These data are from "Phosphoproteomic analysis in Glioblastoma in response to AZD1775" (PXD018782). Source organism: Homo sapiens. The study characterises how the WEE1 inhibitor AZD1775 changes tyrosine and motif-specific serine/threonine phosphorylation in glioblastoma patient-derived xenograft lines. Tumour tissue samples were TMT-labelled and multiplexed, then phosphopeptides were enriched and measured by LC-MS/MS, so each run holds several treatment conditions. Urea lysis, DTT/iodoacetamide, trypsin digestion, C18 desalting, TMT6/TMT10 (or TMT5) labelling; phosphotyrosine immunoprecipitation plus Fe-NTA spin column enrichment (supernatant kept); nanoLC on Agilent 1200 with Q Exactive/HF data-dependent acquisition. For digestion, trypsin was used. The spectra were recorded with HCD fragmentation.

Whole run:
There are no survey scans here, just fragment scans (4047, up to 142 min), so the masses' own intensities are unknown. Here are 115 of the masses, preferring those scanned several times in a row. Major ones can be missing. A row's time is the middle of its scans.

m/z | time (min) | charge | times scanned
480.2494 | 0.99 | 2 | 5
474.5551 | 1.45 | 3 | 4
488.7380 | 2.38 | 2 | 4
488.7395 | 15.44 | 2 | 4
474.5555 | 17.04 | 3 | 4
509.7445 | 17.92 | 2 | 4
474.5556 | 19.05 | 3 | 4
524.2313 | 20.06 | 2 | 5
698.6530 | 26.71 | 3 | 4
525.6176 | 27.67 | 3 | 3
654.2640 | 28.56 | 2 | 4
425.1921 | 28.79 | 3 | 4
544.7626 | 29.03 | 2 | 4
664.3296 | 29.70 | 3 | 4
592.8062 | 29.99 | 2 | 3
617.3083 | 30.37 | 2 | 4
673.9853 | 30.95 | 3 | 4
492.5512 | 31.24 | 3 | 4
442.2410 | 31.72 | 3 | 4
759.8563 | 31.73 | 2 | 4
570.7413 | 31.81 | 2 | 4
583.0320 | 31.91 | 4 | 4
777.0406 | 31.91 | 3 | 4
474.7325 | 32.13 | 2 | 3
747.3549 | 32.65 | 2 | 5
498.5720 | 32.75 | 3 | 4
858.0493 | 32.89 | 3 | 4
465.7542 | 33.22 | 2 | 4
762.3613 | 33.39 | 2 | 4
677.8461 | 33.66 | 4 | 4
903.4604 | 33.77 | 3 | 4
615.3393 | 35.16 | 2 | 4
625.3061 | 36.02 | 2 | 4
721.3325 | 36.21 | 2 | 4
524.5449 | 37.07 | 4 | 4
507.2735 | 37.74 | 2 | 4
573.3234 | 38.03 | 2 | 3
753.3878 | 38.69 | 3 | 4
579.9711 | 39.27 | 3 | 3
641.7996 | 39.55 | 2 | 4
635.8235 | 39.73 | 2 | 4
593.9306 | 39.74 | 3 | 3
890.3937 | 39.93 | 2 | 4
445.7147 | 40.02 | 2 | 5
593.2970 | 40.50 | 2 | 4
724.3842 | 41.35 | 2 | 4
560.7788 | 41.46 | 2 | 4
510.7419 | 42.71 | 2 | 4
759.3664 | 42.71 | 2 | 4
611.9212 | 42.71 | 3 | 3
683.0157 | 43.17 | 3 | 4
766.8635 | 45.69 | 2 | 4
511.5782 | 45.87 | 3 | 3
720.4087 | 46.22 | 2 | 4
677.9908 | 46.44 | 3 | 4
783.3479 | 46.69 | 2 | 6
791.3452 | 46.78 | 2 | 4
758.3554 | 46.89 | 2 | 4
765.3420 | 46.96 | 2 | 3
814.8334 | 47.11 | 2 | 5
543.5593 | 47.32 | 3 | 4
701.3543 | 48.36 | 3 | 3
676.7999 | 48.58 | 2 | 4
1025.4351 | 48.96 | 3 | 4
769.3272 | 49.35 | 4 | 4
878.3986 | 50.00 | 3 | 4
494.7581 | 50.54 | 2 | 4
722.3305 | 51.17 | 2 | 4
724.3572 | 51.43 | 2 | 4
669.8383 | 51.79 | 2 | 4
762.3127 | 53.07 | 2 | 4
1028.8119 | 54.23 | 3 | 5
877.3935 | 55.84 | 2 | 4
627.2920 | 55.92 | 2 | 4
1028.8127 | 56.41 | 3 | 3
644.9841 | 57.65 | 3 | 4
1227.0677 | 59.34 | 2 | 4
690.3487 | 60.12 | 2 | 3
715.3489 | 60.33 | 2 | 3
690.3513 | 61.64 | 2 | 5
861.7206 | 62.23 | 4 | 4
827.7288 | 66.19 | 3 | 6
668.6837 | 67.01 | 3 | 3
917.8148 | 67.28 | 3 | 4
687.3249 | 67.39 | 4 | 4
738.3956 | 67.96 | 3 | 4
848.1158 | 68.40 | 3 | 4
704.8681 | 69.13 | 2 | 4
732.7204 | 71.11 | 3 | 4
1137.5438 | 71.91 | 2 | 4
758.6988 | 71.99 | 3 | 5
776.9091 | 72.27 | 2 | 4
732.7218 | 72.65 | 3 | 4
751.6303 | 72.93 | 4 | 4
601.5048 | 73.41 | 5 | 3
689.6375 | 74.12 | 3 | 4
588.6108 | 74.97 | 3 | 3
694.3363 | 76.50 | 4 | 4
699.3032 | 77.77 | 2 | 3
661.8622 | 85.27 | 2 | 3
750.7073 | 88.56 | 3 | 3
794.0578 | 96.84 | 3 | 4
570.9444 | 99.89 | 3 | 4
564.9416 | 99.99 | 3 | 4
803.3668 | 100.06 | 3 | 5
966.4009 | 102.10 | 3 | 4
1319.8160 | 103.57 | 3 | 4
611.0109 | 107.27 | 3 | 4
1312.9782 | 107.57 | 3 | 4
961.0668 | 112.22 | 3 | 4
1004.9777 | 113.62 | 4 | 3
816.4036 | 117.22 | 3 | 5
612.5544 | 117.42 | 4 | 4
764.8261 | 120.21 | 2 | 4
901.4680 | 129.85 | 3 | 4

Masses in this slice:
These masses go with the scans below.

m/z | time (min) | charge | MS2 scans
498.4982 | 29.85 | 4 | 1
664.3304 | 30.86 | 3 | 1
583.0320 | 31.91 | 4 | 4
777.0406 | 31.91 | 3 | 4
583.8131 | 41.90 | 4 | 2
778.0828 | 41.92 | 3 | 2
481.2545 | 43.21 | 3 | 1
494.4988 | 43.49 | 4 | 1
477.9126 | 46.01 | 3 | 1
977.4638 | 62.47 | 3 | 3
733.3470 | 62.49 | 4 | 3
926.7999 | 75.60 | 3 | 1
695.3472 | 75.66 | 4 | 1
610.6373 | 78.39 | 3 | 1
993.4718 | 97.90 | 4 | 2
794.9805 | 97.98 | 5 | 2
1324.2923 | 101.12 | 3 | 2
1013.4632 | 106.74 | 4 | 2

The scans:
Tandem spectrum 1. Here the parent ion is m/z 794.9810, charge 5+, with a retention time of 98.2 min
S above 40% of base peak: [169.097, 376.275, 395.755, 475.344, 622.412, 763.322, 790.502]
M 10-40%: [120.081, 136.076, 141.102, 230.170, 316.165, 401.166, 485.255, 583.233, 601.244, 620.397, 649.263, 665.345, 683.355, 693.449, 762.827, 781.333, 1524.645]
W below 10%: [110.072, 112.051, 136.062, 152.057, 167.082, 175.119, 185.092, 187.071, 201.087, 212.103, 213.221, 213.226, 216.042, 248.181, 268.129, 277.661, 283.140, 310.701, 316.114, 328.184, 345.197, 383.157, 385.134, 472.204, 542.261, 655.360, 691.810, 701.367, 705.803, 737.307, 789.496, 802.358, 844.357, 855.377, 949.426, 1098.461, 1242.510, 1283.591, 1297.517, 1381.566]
Assignments:
376.275: y1
475.344: y2
622.412: y3
693.449: y4
790.502: y5
395.755: y5^2
345.197: b1
583.233: b3
781.333: b5
1381.566: b11
485.255: b3-98
683.355: b5-98
763.322: b5-18
1283.591: b11-98
141.102: internal PA-28
167.082: internal PS-18
169.097: internal PA
185.092: internal PS
187.071: internal DA
201.087: internal AE
283.140: internal PAN
316.114: internal DAE
316.165: internal PAF
401.166: internal PSTD
472.204: internal PSTDA
601.244: internal PSTDAE
120.081: Imm-F
136.076: Imm-Y
216.042: Imm-Y(ph)
230.170: whole tag
Proposed peptides:
  [+229.1629]-DAS[+79.9663]PTPSTDAEYPANGSGADRIY[+79.9663]DLNIPAFVK[+229.1629]: 45%
  [+229.1629]-DAS[+79.9663]PTPSTDAEY[+79.9663]PANGSGADRIYDLNIPAFVK[+229.1629]: 30%
  [+229.1629]-DAS[+79.9663]PTPSTDAEYPANGS[+79.9663]GADRIYDLNIPAFVK[+229.1629]: 15%
Same sequence; the site is what is uncertain.

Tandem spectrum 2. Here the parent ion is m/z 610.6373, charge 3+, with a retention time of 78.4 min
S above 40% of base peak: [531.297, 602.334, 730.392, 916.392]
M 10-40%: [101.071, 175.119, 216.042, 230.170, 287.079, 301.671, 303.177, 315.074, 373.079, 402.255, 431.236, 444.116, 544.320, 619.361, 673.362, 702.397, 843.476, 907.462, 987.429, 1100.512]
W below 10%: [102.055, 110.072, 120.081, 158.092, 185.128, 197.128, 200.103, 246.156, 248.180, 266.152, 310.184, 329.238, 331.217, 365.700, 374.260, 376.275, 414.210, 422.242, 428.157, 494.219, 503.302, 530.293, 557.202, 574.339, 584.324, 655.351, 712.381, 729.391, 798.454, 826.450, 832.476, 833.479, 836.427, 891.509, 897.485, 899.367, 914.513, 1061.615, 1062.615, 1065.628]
Assignments:
175.119: y1
246.156: y2
303.177: y3
431.236: y4
544.320: y5
673.362: y6
916.392: y7
987.429: y8
494.219: y8^2
1100.512: y9
331.217: b1
402.255: b2
531.297: b3
602.334: b4
730.392: b5
843.476: b6
914.513: b7
158.092: y1-17
414.210: y4-17
655.351: y6-18
899.367: y7-17
584.324: b4-18
712.381: b5-18
826.450: b6-17
897.485: b7-17
374.260: a2
503.302: a3
574.339: a4
702.397: a5
185.128: internal LA
200.103: internal AQ
287.079: internal AY[+79.9663]-28
315.074: internal AY[+79.9663]
373.079: internal Y[+79.9663]E
428.157: internal LAY[+79.9663]
444.116: internal AY[+79.9663]E
557.202: internal LAY[+79.9663]E
101.071: Imm-Q
102.055: Imm-E
216.042: Imm-Y(ph)
230.170: whole tag
Proposed peptides:
  [+229.1629]-TAEAQLAY[+79.9663]ELQGAR: 99%

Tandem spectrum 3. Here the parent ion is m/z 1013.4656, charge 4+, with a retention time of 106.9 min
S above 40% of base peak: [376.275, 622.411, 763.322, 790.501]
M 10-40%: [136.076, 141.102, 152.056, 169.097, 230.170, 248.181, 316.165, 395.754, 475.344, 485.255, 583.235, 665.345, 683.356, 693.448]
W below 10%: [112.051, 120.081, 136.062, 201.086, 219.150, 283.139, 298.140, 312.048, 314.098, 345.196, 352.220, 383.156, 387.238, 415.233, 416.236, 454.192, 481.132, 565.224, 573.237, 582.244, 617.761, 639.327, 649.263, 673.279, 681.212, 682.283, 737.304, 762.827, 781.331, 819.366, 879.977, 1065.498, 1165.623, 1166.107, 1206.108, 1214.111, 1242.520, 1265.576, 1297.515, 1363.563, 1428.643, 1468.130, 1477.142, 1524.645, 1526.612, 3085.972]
Assignments:
376.275: y1
475.344: y2
622.411: y3
693.448: y4
790.501: y5
395.754: y5^2
1214.111: y20^2
345.196: b1
416.236: b2
583.235: b3
781.331: b5
387.238: y5-17^2
485.255: b3-98
565.224: b3-18
683.356: b5-98
763.322: b5-18
1363.563: b11-98
1526.612: b12-98
141.102: internal PA-28
169.097: internal PA
201.086: internal AE
283.139: internal PAN
316.165: internal PAF
415.233: internal PAFV
481.132: internal PS[+79.9663]TD
681.212: internal PS[+79.9663]TDAE
120.081: Imm-F
136.076: Imm-Y
230.170: whole tag
Proposed peptides:
  [+229.1629]-DAS[+79.9663]PTPS[+79.9663]TDAEYPANGSGADRIY[+79.9663]DLNIPAFVK[+229.1629]: 50%
  [+229.1629]-DAS[+79.9663]PTPS[+79.9663]TDAEYPANGS[+79.9663]GADRIYDLNIPAFVK[+229.1629]: 20%
  [+229.1629]-DAS[+79.9663]PTPST[+79.9663]DAEYPANGSGADRIY[+79.9663]DLNIPAFVK[+229.1629]: 15%
  [+229.1629]-DAS[+79.9663]PTPST[+79.9663]DAEYPANGS[+79.9663]GADRIYDLNIPAFVK[+229.1629]: 5%
Same sequence; the site is what is uncertain.

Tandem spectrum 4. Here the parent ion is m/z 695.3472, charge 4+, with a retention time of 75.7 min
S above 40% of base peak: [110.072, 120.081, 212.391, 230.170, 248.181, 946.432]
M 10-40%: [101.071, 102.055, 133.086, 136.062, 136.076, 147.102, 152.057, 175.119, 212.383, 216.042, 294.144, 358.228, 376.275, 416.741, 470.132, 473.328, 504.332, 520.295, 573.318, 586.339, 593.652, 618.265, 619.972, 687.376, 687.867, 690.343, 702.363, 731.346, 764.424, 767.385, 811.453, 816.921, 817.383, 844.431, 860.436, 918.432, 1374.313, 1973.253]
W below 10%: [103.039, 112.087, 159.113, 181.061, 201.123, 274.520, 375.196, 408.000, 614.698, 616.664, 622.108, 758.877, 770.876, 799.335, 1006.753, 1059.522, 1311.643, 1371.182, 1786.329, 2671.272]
Assignments:
175.119: y1
618.265: y4
731.346: y5
844.431: y6
687.376: y9^2
767.385: y10^2
816.921: y11^2
860.436: y12^2
358.228: b1
573.318: b3
702.363: b4
817.383: b5
946.432: b6
1059.522: b7
758.877: y10-17^2
918.432: a6
690.343: internal C[+57.0215]K[+229.1629]GD
101.071: Imm-Q
102.055: Imm-E
112.087: Imm-R-17
136.076: Imm-Y
216.042: Imm-Y(ph)
230.170: whole tag
Proposed peptides:
  [+229.1629]-QTNEDELSVC[+57.0215]K[+229.1629]GDIIY[+79.9663]VTR: 98%

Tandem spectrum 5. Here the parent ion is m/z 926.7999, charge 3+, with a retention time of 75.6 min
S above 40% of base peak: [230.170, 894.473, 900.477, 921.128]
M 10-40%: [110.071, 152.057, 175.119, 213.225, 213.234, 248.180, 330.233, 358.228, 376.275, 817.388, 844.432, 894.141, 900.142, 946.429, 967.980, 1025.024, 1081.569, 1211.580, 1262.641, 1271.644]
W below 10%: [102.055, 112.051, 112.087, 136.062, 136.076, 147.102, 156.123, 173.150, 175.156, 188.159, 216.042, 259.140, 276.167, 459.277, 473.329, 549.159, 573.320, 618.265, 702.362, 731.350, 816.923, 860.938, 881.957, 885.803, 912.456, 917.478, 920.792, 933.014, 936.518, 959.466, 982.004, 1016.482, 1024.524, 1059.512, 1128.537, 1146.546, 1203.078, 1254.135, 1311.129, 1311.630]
The same neutral mass as scan 4, in a different charge state and at about the same time. The peaks in common include that scan's b5, b6, b7, y1, y4, y5, y6 and y11^2.
Assignments:
175.119: y1
276.167: y2
618.265: y4
731.350: y5
844.432: y6
959.466: y7
1016.482: y8
816.923: y11^2
358.228: b1
459.277: b2
573.320: b3
702.362: b4
817.388: b5
946.429: b6
1059.512: b7
1146.546: b8
881.957: b11^2
967.980: b13^2
1024.524: b14^2
259.140: y2-17
1128.537: b8-18
330.233: a1
894.141: prec-98^3
920.792: prec-18^3
921.128: prec-17^3
102.055: Imm-E
112.087: Imm-R-17
136.076: Imm-Y
216.042: Imm-Y(ph)
230.170: whole tag
1025.024: b14^2 iso1
Proposed peptides:
  [+229.1629]-QTNEDELSVC[+57.0215]K[+229.1629]GDIIY[+79.9663]VTR: 99%

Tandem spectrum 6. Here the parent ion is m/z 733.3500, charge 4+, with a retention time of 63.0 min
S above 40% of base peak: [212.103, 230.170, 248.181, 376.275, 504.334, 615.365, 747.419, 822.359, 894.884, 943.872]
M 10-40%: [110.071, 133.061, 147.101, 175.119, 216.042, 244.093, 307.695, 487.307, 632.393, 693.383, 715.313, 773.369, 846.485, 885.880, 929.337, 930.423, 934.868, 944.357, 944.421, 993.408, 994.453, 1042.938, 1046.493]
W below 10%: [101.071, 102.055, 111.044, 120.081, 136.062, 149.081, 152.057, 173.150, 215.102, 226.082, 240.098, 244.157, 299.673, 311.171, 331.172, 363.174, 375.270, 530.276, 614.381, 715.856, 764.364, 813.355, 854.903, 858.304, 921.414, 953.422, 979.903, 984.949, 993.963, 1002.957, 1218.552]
Assignments:
376.275: y1
504.334: y2
632.393: y3
747.419: y4
846.485: y5
715.313: b12^2
822.359: b14^2
943.872: b15^2
993.408: b16^2
1042.938: b17^2
487.307: y2-17
244.157: y2-17^2
614.381: y3-18
615.365: y3-17
530.276: b4-98
1046.493: b10-98
715.856: b13-98^2
773.369: b14-98^2
813.355: b14-18^2
894.884: b15-98^2
934.868: b15-18^2
944.421: b16-98^2
215.102: internal VD
244.093: internal DQ
101.071: Imm-Q
102.055: Imm-E
216.042: Imm-Y(ph)
230.170: whole tag
Proposed peptides:
  [+229.1629]-SS[+79.9663]GSGSSVADERVDY[+79.9663]VVVDQQK[+229.1629]: 25%
  [+229.1629]-SSGSGS[+79.9663]SVADERVDY[+79.9663]VVVDQQK[+229.1629]: 20%
  [+229.1629]-SSGS[+79.9663]GSSVADERVDY[+79.9663]VVVDQQK[+229.1629]: 20%
  [+229.1629]-S[+79.9663]SGSGSSVADERVDY[+79.9663]VVVDQQK[+229.1629]: 20%
Same sequence; the site is what is uncertain.

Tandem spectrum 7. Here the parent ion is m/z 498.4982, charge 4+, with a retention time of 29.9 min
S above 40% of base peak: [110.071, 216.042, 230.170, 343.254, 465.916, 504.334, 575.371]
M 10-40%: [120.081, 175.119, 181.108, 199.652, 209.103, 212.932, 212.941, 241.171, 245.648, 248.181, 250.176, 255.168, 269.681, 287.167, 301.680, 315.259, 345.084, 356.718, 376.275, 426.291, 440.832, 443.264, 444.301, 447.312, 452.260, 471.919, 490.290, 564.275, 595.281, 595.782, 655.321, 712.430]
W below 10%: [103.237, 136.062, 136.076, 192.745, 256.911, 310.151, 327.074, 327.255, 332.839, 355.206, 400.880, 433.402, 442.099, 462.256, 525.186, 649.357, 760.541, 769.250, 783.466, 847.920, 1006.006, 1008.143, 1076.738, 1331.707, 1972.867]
Assignments:
376.275: y1
447.312: y2
504.334: y3
575.371: y4
712.430: y5
356.718: y5^2
783.466: y6
564.275: y8^2
343.254: b1
490.290: b2
426.291: b2-64
315.259: a1
310.151: internal TAH
110.071: Imm-H
136.076: Imm-Y
216.042: Imm-Y(ph)
230.170: whole tag
Proposed peptides:
  [+229.1629]-LM[+15.9949]TGDTY[+79.9663]TAHAGAK[+229.1629]: 90%

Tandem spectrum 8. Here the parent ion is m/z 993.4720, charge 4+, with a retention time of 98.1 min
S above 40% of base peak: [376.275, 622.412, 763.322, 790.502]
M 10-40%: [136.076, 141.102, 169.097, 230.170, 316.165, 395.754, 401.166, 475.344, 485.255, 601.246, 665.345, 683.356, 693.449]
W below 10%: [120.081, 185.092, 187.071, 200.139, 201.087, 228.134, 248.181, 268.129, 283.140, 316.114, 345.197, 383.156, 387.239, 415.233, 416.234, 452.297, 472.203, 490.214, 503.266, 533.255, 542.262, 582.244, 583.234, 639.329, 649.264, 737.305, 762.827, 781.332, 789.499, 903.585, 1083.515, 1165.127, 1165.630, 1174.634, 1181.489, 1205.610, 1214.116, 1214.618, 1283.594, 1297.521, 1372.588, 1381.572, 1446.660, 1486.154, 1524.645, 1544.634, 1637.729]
Assignments:
376.275: y1
475.344: y2
622.412: y3
693.449: y4
790.502: y5
395.754: y5^2
903.585: y6
452.297: y6^2
1214.116: y20^2
345.197: b1
416.234: b2
583.234: b3
781.332: b5
1181.489: b9
1381.572: b11
1544.634: b12
387.239: y5-17^2
1205.610: y20-17^2
485.255: b3-98
683.356: b5-98
763.322: b5-18
1083.515: b9-98
1283.594: b11-98
1446.660: b12-98
141.102: internal PA-28
169.097: internal PA
185.092: internal PS
187.071: internal DA
200.139: internal LN-28
201.087: internal AE
228.134: internal LN
283.140: internal PAN
316.114: internal DAE
316.165: internal PAF
401.166: internal PSTD
415.233: internal PAFV
472.203: internal PSTDA
601.246: internal PSTDAE
120.081: Imm-F
136.076: Imm-Y
230.170: whole tag
1214.618: y20^2 iso1
Proposed peptides:
  [+229.1629]-DAS[+79.9663]PTPSTDAEYPANGSGADRIY[+79.9663]DLNIPAFVK[+229.1629]: 60%
  [+229.1629]-DAS[+79.9663]PTPSTDAEYPANGS[+79.9663]GADRIYDLNIPAFVK[+229.1629]: 25%
Same sequence; the site is what is uncertain.

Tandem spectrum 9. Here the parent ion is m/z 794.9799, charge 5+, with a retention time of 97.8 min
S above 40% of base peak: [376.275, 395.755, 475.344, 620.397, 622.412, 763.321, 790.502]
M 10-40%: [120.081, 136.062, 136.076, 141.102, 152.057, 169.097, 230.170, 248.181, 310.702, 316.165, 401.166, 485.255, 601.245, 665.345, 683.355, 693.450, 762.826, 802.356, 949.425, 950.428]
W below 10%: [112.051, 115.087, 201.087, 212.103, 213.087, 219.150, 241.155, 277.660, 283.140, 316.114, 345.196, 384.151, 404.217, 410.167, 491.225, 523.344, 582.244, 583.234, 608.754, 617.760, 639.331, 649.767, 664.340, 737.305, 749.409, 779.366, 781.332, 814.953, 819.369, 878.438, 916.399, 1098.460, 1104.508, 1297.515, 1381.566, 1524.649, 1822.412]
Assignments:
376.275: y1
475.344: y2
622.412: y3
693.450: y4
790.502: y5
395.755: y5^2
345.196: b1
583.234: b3
781.332: b5
485.255: b3-98
683.355: b5-98
763.321: b5-18
141.102: internal PA-28
169.097: internal PA
201.087: internal AE
283.140: internal PAN
316.114: internal DAE
316.165: internal PAF
120.081: Imm-F
136.076: Imm-Y
230.170: whole tag
Proposed peptides:
  [+229.1629]-DAS[+79.9663]PTPS[+79.9663]TDAEYPANGSGADRIYDLNIPAFVK[+229.1629]: 25%
  [+229.1629]-DAS[+79.9663]PTPSTDAEY[+79.9663]PANGSGADRIYDLNIPAFVK[+229.1629]: 20%
  [+229.1629]-DAS[+79.9663]PTPSTDAEYPANGSGADRIY[+79.9663]DLNIPAFVK[+229.1629]: 20%
  [+229.1629]-DAS[+79.9663]PTPST[+79.9663]DAEYPANGSGADRIYDLNIPAFVK[+229.1629]: 15%
  something else: 20%
Same sequence; the site is what is uncertain.

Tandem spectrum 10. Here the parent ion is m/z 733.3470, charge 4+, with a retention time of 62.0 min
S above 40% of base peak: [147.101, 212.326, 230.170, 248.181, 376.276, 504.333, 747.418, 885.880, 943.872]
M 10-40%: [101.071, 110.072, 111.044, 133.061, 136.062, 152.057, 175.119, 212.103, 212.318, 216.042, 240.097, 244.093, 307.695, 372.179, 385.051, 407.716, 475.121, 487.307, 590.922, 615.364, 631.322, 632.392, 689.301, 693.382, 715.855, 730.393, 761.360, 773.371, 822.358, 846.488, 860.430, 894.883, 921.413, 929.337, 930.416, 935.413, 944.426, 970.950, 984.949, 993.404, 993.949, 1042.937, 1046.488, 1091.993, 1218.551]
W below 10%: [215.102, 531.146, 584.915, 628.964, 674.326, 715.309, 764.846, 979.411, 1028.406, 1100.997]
Assignments:
376.276: y1
504.333: y2
632.392: y3
747.418: y4
846.488: y5
715.309: b12^2
764.846: b13^2
822.358: b14^2
943.872: b15^2
993.404: b16^2
1042.937: b17^2
487.307: y2-17
615.364: y3-17
730.393: y4-17
674.326: b6-98
761.360: b7-98
860.430: b8-98
1046.488: b10-98
715.855: b13-98^2
773.371: b14-98^2
894.883: b15-98^2
944.426: b16-98^2
993.949: b17-98^2
1100.997: b19-98^2
215.102: internal VD
244.093: internal DQ
101.071: Imm-Q
216.042: Imm-Y(ph)
230.170: whole tag
Proposed peptides:
  [+229.1629]-S[+79.9663]SGSGSSVADERVDY[+79.9663]VVVDQQK[+229.1629]: 30%
  [+229.1629]-SS[+79.9663]GSGSSVADERVDY[+79.9663]VVVDQQK[+229.1629]: 25%
  [+229.1629]-SSGS[+79.9663]GSSVADERVDY[+79.9663]VVVDQQK[+229.1629]: 25%
  [+229.1629]-SSGSGS[+79.9663]SVADERVDY[+79.9663]VVVDQQK[+229.1629]: 15%
Same sequence; the site is what is uncertain.

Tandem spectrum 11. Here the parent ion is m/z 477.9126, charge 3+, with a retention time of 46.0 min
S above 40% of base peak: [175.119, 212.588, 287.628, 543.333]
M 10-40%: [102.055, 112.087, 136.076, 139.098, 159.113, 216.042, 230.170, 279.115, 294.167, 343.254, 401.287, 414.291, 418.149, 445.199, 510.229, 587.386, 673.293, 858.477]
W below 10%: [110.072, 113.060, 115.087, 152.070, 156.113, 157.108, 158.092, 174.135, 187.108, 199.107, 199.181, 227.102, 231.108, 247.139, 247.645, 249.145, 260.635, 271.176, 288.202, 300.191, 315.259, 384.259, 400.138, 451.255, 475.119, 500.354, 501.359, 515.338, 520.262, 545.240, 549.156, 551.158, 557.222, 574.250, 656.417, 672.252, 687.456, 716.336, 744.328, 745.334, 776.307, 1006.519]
Assignments:
175.119: y1
574.250: y3
287.628: y3^2
776.307: y5
445.199: y6^2
545.240: y8^2
343.254: b1
414.291: b2
543.333: b3
656.417: b4
858.477: b6
157.108: y1-18
158.092: y1-17
557.222: y3-17
279.115: y3-17^2
672.252: y4-17
315.259: a1
515.338: a3
400.138: internal Y[+79.9663]R
102.055: Imm-E
112.087: Imm-R-17
136.076: Imm-Y
216.042: Imm-Y(ph)
230.170: whole tag
Proposed peptides:
  [+229.1629]-LAELSDY[+79.9663]RR: 99%

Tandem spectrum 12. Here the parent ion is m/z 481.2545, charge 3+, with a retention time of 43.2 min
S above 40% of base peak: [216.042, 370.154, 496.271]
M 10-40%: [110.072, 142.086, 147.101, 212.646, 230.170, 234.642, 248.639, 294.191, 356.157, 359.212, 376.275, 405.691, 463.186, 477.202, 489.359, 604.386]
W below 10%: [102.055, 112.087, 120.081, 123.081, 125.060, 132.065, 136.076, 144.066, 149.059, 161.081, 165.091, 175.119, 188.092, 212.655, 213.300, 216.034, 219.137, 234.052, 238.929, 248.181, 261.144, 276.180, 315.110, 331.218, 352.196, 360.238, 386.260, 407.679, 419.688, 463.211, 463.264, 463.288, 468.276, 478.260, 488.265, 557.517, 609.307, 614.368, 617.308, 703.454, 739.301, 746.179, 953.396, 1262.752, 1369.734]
Assignments:
376.275: y1
489.359: y2
604.386: y3
703.454: y4
359.212: b1
496.271: b2
248.639: b2^2
739.301: b3
370.154: b3^2
419.688: b4^2
953.396: b5
477.202: b5^2
478.260: b2-18
331.218: a1
468.276: a2
102.055: Imm-E
110.072: Imm-H
136.076: Imm-Y
216.042: Imm-Y(ph)
230.170: whole tag
Proposed peptides:
  [+229.1629]-EHY[+79.9663]VDLK[+229.1629]: 99%

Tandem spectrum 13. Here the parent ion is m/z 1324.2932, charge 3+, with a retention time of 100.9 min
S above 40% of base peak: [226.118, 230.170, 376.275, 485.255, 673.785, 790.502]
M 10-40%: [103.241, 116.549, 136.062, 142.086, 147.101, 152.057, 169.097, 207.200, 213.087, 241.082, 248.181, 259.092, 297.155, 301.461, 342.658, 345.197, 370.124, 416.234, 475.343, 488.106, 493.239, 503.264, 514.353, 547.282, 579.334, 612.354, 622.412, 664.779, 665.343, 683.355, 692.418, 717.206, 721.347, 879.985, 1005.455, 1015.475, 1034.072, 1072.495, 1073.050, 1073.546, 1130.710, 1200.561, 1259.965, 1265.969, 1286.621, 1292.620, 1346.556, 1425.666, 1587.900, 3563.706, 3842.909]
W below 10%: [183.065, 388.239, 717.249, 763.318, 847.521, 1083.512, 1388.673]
Assignments:
376.275: y1
475.343: y2
622.412: y3
790.502: y5
1130.710: y8
1073.050: y17^2
345.197: b1
416.234: b2
485.255: b3-98
683.355: b5-98
763.318: b5-18
1083.512: b9-98
388.239: a2
230.170: whole tag
1073.546: y17^2 iso1
Proposed peptides:
  [+229.1629]-DAS[+79.9663]PTPSTDAEYPANGSGADRIY[+79.9663]DLNIPAFVK[+229.1629]: 35%
  [+229.1629]-DASPT[+79.9663]PSTDAEYPANGSGADRIY[+79.9663]DLNIPAFVK[+229.1629]: 35%
  something else: 30%
Same sequence; the site is what is uncertain.

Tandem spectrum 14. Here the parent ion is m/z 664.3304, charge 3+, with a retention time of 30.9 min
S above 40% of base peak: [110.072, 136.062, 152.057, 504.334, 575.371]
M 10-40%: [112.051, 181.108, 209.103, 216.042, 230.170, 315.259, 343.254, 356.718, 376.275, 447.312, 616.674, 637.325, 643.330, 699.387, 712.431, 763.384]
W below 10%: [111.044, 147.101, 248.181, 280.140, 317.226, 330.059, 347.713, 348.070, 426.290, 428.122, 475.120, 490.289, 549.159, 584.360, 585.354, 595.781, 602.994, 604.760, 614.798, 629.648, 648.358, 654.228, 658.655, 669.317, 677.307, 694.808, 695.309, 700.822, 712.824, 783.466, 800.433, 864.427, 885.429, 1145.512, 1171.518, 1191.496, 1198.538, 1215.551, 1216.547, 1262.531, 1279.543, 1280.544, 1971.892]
Same neutral mass as scan 7, in a different charge state. Shared peaks include that scan's b2, y1, y2, y3, y4, y5, y5^2 and y6.
Assignments:
376.275: y1
447.312: y2
504.334: y3
575.371: y4
712.431: y5
356.718: y5^2
783.466: y6
614.798: y9^2
700.822: y11^2
343.254: b1
490.289: b2
648.358: b4
763.384: b5
864.427: b6
1279.543: b9
426.290: b2-64
584.360: b4-64
699.387: b5-64
800.433: b6-64
1215.551: b9-64
315.259: a1
658.655: prec-17^3
181.108: internal AH-28
209.103: internal AH
280.140: internal AHA
110.072: Imm-H
216.042: Imm-Y(ph)
230.170: whole tag
1216.547: b9-64 iso1
Proposed peptides:
  [+229.1629]-LM[+15.9949]TGDTY[+79.9663]TAHAGAK[+229.1629]: 99%

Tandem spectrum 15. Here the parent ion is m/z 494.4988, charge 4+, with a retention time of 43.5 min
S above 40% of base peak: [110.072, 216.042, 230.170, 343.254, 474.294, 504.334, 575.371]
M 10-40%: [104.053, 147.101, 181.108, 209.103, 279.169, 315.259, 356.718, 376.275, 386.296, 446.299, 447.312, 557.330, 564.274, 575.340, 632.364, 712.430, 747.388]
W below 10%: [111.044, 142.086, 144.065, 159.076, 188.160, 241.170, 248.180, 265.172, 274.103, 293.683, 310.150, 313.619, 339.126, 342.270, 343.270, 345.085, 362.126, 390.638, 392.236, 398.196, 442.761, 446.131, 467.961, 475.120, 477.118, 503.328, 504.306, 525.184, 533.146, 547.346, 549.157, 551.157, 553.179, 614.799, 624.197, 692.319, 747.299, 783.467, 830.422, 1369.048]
Relative to scan 7, the neutral mass is about 16.00 Da lighter. The peaks in common include scan 7's y1, y2, y3, y4, y5, y5^2, y6 and y8^2. Shifted by that mass: that scan's b2 to 474.294.
Assignments:
376.275: y1
447.312: y2
504.334: y3
575.371: y4
712.430: y5
356.718: y5^2
783.467: y6
392.236: y6^2
442.761: y7^2
564.274: y8^2
614.799: y9^2
343.254: b1
474.294: b2
575.340: b3
632.364: b4
747.388: b5
557.330: b3-18
830.422: b6-18
315.259: a1
446.299: a2
547.346: a3
159.076: internal TG
181.108: internal AH-28
209.103: internal AH
274.103: internal TGD
310.150: internal TAH
345.085: internal TY[+79.9663]
446.131: internal TY[+79.9663]T
553.179: internal Y[+79.9663]TAH
104.053: Imm-M
110.072: Imm-H
216.042: Imm-Y(ph)
230.170: whole tag
Proposed peptides:
  [+229.1629]-LMTGDTY[+79.9663]TAHAGAK[+229.1629]: 98%

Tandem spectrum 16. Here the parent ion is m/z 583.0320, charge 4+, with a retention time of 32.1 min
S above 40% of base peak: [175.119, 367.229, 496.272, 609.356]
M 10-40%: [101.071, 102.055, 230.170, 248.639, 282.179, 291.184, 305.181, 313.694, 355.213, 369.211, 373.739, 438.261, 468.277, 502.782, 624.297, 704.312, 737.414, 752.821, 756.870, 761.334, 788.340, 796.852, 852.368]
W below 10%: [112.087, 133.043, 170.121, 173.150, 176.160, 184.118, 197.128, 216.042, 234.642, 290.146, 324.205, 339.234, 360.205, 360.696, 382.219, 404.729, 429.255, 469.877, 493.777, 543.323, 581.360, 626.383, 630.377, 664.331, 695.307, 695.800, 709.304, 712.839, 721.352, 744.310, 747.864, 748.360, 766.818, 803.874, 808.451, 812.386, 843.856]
Assignments:
175.119: y1
290.146: y2
324.205: y3^2
373.739: y4^2
438.261: y5^2
502.782: y6^2
624.297: y7^2
704.312: y8^2
469.877: y8^3
761.334: y9^2
796.852: y10^2
367.229: b1
184.118: b1^2
496.272: b2
248.639: b2^2
609.356: b3
305.181: b3^2
737.414: b4
369.211: b4^2
808.451: b5
404.729: b5^2
630.377: y3-17
429.255: y5-18^2
493.777: y6-18^2
695.307: y8-18^2
695.800: y8-17^2
752.821: y9-17^2
788.340: y10-17^2
852.368: y11-17^2
360.205: b4-18^2
360.696: b4-17^2
339.234: a1
468.277: a2
581.360: a3
101.071: Imm-Q
102.055: Imm-E
112.087: Imm-R-17
133.043: Imm-C(cam)
216.042: Imm-Y(ph)
230.170: whole tag
Proposed peptides:
  [+229.1629]-HELQANC[+57.0215]Y[+79.9663]EEVK[+229.1629]DR: 99%

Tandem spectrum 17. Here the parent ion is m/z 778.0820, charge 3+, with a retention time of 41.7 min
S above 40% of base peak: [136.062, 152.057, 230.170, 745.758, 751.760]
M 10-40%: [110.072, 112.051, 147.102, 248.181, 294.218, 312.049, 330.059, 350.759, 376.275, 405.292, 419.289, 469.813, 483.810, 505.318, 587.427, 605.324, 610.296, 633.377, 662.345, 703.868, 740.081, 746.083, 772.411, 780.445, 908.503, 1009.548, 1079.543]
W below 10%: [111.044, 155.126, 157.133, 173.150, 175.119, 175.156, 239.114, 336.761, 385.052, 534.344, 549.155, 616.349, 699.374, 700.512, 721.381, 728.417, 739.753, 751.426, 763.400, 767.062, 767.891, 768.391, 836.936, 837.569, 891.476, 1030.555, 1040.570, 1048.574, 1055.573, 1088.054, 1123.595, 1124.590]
Assignments:
376.275: y1
505.318: y2
633.377: y3
780.445: y4
908.503: y5
1009.548: y6
1123.595: y7
587.427: b1
294.218: b1^2
700.512: b2
350.759: b2^2
837.569: b3
419.289: b3^2
483.810: b4^2
605.324: b5^2
662.345: b6^2
616.349: y3-17
891.476: y5-17
703.868: b7-18^2
767.891: b8-18^2
768.391: b8-17^2
772.411: prec-17^3
110.072: Imm-H
230.170: whole tag
1124.590: y7 iso1
Proposed peptides:
  [+229.1629]-K[+229.1629]LHEY[+79.9663]NTQFQEK[+229.1629]: 99%

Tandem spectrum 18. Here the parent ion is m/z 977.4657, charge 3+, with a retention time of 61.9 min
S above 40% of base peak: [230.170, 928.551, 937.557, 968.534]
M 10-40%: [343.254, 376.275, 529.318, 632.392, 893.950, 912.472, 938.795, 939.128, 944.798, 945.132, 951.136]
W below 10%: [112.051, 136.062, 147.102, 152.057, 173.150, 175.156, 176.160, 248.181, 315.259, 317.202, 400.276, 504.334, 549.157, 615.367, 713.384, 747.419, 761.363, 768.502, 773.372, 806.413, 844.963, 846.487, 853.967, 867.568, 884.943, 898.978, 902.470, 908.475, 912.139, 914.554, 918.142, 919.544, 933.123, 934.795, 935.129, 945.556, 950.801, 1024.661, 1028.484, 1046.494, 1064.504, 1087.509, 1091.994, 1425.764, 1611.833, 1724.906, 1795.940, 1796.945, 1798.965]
Assignments:
376.275: y1
504.334: y2
632.392: y3
747.419: y4
846.487: y5
945.556: y6
893.950: y12^2
317.202: b1
615.367: y3-17
884.943: y12-18^2
761.363: b7-98
1046.494: b10-98
773.372: b14-98^2
944.798: prec-98^3
230.170: whole tag
945.132: prec-98^3 iso1
Proposed peptides:
  [+229.1629]-SSGSGS[+79.9663]SVADERVDY[+79.9663]VVVDQQK[+229.1629]: 30%
  [+229.1629]-SSGS[+79.9663]GSSVADERVDY[+79.9663]VVVDQQK[+229.1629]: 20%
  [+229.1629]-SS[+79.9663]GSGSSVADERVDY[+79.9663]VVVDQQK[+229.1629]: 20%
  [+229.1629]-SSGSGSS[+79.9663]VADERVDY[+79.9663]VVVDQQK[+229.1629]: 20%
  something else: 10%
Same sequence; the site is what is uncertain.

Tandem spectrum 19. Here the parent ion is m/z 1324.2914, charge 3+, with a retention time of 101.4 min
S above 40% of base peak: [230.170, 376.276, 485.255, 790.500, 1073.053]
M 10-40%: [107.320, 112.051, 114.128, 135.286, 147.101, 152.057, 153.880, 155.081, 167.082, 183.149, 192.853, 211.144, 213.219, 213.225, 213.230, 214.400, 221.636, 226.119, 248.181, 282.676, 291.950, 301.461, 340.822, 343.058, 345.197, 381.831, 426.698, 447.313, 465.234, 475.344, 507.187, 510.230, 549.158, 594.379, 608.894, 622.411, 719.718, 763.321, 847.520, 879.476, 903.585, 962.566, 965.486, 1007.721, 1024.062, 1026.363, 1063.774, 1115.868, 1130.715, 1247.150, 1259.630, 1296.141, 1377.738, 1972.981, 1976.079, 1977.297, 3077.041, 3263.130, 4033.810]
Assignments:
376.276: y1
475.344: y2
622.411: y3
790.500: y5
903.585: y6
1130.715: y8
879.476: y12^2
1073.053: y17^2
345.197: b1
485.255: b3-98
763.321: b5-18
230.170: whole tag
Proposed peptides:
  [+229.1629]-DAS[+79.9663]PTPSTDAEYPANGSGADRIY[+79.9663]DLNIPAFVK[+229.1629]: 55%
  [+229.1629]-DAS[+79.9663]PT[+79.9663]PSTDAEYPANGSGADRIYDLNIPAFVK[+229.1629]: 15%
  [+229.1629]-DAS[+79.9663]PTPSTDAEY[+79.9663]PANGSGADRIYDLNIPAFVK[+229.1629]: 10%
  [+229.1629]-DAS[+79.9663]PTPSTDAEYPANGS[+79.9663]GADRIYDLNIPAFVK[+229.1629]: 5%
  something else: 15%
Same sequence; the site is what is uncertain.

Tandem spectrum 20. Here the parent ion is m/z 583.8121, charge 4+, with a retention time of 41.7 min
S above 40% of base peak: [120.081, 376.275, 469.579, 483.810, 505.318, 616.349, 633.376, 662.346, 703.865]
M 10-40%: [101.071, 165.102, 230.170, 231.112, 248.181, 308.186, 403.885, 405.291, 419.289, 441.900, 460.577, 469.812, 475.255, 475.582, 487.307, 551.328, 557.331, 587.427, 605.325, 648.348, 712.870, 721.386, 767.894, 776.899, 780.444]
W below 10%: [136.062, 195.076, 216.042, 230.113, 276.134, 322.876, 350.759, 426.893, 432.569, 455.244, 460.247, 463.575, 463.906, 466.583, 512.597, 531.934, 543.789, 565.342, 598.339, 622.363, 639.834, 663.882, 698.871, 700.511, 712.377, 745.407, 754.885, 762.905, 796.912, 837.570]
The same neutral mass as scan 17, in a different charge state and at about the same time. Shared peaks include that scan's b3^2, b4^2, b5^2, b6^2, y1, y2, y3 and y4.
Assignments:
376.275: y1
505.318: y2
633.376: y3
780.444: y4
587.427: b1
700.511: b2
350.759: b2^2
837.570: b3
419.289: b3^2
483.810: b4^2
322.876: b4^3
605.325: b5^2
403.885: b5^3
662.346: b6^2
441.900: b6^3
712.870: b7^2
475.582: b7^3
776.899: b8^2
487.307: y2-18
616.349: y3-17
308.186: y3-18^2
703.865: b7-18^2
767.894: b8-18^2
230.113: internal TQ
276.134: internal QF
101.071: Imm-Q
120.081: Imm-F
216.042: Imm-Y(ph)
230.170: whole tag
Proposed peptides:
  [+229.1629]-K[+229.1629]LHEY[+79.9663]NTQFQEK[+229.1629]: 95%

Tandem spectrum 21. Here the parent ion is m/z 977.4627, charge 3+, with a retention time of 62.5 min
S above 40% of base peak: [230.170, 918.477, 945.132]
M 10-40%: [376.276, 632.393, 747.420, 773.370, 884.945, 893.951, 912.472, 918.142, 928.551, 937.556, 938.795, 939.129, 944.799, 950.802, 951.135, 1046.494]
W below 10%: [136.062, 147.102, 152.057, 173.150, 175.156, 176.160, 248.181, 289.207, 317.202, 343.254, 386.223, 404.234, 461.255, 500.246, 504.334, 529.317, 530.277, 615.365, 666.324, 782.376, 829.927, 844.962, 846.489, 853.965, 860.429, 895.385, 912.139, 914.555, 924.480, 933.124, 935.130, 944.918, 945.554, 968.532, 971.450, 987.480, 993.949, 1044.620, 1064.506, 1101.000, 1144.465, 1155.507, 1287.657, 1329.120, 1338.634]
Assignments:
376.276: y1
504.334: y2
632.393: y3
747.420: y4
846.489: y5
945.554: y6
1044.620: y7
1287.657: y8
893.951: y12^2
317.202: b1
404.234: b2
461.255: b3
1144.465: b10
615.365: y3-17
884.945: y12-18^2
386.223: b2-18
530.277: b4-98
860.429: b8-98
1046.494: b10-98
666.324: b12-98^2
773.370: b14-98^2
993.949: b17-98^2
1101.000: b19-98^2
289.207: a1
944.799: prec-98^3
971.450: prec-18^3
500.246: internal DERV
230.170: whole tag
945.132: prec-98^3 iso1
Proposed peptides:
  [+229.1629]-SSGS[+79.9663]GSSVADERVDY[+79.9663]VVVDQQK[+229.1629]: 55%
  [+229.1629]-SSGSGS[+79.9663]SVADERVDY[+79.9663]VVVDQQK[+229.1629]: 30%
  [+229.1629]-SSGSGSS[+79.9663]VADERVDY[+79.9663]VVVDQQK[+229.1629]: 15%
Same sequence; the site is what is uncertain.

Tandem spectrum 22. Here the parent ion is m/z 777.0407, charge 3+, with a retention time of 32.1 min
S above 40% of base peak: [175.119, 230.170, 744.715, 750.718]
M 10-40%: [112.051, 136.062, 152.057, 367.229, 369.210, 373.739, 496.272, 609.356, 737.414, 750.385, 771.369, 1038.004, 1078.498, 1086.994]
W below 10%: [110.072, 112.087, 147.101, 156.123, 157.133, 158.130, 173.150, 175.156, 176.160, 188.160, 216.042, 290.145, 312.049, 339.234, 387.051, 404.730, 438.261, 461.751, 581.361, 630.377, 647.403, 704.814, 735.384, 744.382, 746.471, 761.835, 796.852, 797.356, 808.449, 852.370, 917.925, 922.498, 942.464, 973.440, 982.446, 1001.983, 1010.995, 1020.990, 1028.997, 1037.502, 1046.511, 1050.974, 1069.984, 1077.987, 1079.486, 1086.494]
The same neutral mass as scan 16, in a different charge state and at about the same time. Recurring here: that scan's b4^2, b5, b5^2, y1, y2, y4^2, y5^2 and y10^2.
Assignments:
175.119: y1
290.145: y2
647.403: y3
746.471: y4
373.739: y4^2
438.261: y5^2
796.852: y10^2
367.229: b1
496.272: b2
609.356: b3
737.414: b4
369.210: b4^2
808.449: b5
404.730: b5^2
922.498: b6
461.751: b6^2
630.377: y3-17
852.370: y11-17^2
973.440: y13-17^2
339.234: a1
581.361: a3
744.382: prec-98^3
771.369: prec-17^3
110.072: Imm-H
112.087: Imm-R-17
216.042: Imm-Y(ph)
230.170: whole tag
797.356: y10^2 iso1
Proposed peptides:
  [+229.1629]-HELQANC[+57.0215]Y[+79.9663]EEVK[+229.1629]DR: 99%

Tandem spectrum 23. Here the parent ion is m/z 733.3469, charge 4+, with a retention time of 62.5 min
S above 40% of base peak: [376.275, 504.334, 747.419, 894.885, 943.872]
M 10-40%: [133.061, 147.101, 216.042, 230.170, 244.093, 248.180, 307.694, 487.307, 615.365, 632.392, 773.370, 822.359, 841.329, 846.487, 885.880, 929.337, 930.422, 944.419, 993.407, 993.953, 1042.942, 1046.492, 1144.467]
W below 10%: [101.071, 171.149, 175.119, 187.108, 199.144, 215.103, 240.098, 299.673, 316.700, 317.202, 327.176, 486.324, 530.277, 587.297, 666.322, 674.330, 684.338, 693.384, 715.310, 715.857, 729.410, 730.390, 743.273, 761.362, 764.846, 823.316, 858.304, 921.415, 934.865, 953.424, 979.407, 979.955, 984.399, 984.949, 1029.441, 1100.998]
Assignments:
376.275: y1
504.334: y2
632.392: y3
316.700: y3^2
747.419: y4
846.487: y5
317.202: b1
1029.441: b9
1144.467: b10
715.310: b12^2
764.846: b13^2
822.359: b14^2
943.872: b15^2
993.407: b16^2
1042.942: b17^2
486.324: y2-18
487.307: y2-17
615.365: y3-17
729.410: y4-18
730.390: y4-17
530.277: b4-98
587.297: b5-98
674.330: b6-98
761.362: b7-98
841.329: b7-18
1046.492: b10-98
666.322: b12-98^2
715.857: b13-98^2
773.370: b14-98^2
894.885: b15-98^2
934.865: b15-18^2
944.419: b16-98^2
984.399: b16-18^2
993.953: b17-98^2
1100.998: b19-98^2
171.149: internal VV-28
187.108: internal SV
199.144: internal VV
215.103: internal VD
244.093: internal DQ
101.071: Imm-Q
216.042: Imm-Y(ph)
230.170: whole tag
Proposed peptides:
  [+229.1629]-SS[+79.9663]GSGSSVADERVDY[+79.9663]VVVDQQK[+229.1629]: 45%
  [+229.1629]-SSGS[+79.9663]GSSVADERVDY[+79.9663]VVVDQQK[+229.1629]: 35%
  [+229.1629]-SSGSGS[+79.9663]SVADERVDY[+79.9663]VVVDQQK[+229.1629]: 10%
Same sequence; the site is what is uncertain.

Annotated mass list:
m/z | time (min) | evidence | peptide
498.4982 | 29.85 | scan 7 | [+229.1629]-LM[+15.9949]TGDTY[+79.9663]TAHAGAK[+229.1629]
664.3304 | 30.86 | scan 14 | [+229.1629]-LM[+15.9949]TGDTY[+79.9663]TAHAGAK[+229.1629]
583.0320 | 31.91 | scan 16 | [+229.1629]-HELQANC[+57.0215]Y[+79.9663]EEVK[+229.1629]DR
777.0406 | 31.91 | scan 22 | [+229.1629]-HELQANC[+57.0215]Y[+79.9663]EEVK[+229.1629]DR
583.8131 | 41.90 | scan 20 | [+229.1629]-K[+229.1629]LHEY[+79.9663]NTQFQEK[+229.1629]
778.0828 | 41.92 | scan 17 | [+229.1629]-K[+229.1629]LHEY[+79.9663]NTQFQEK[+229.1629]
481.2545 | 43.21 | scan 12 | [+229.1629]-EHY[+79.9663]VDLK[+229.1629]
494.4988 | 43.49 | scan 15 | [+229.1629]-LMTGDTY[+79.9663]TAHAGAK[+229.1629]
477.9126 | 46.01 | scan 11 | [+229.1629]-LAELSDY[+79.9663]RR
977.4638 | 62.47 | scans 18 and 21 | [+229.1629]-SSGS[+79.9663]GSSVADERVDY[+79.9663]VVVDQQK[+229.1629] (site uncertain)
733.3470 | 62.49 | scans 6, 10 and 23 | [+229.1629]-SS[+79.9663]GSGSSVADERVDY[+79.9663]VVVDQQK[+229.1629] (site uncertain)
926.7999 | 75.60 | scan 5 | [+229.1629]-QTNEDELSVC[+57.0215]K[+229.1629]GDIIY[+79.9663]VTR
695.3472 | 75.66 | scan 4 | [+229.1629]-QTNEDELSVC[+57.0215]K[+229.1629]GDIIY[+79.9663]VTR
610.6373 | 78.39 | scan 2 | [+229.1629]-TAEAQLAY[+79.9663]ELQGAR
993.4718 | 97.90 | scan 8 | [+229.1629]-DAS[+79.9663]PTPSTDAEYPANGSGADRIY[+79.9663]DLNIPAFVK[+229.1629] (site uncertain)
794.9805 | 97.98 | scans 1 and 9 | [+229.1629]-DAS[+79.9663]PTPSTDAEYPANGSGADRIY[+79.9663]DLNIPAFVK[+229.1629] (site uncertain)
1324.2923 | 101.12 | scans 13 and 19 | [+229.1629]-DAS[+79.9663]PTPSTDAEYPANGSGADRIY[+79.9663]DLNIPAFVK[+229.1629] (site uncertain)
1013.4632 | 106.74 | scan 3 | [+229.1629]-DAS[+79.9663]PTPS[+79.9663]TDAEYPANGSGADRIY[+79.9663]DLNIPAFVK[+229.1629] (site uncertain)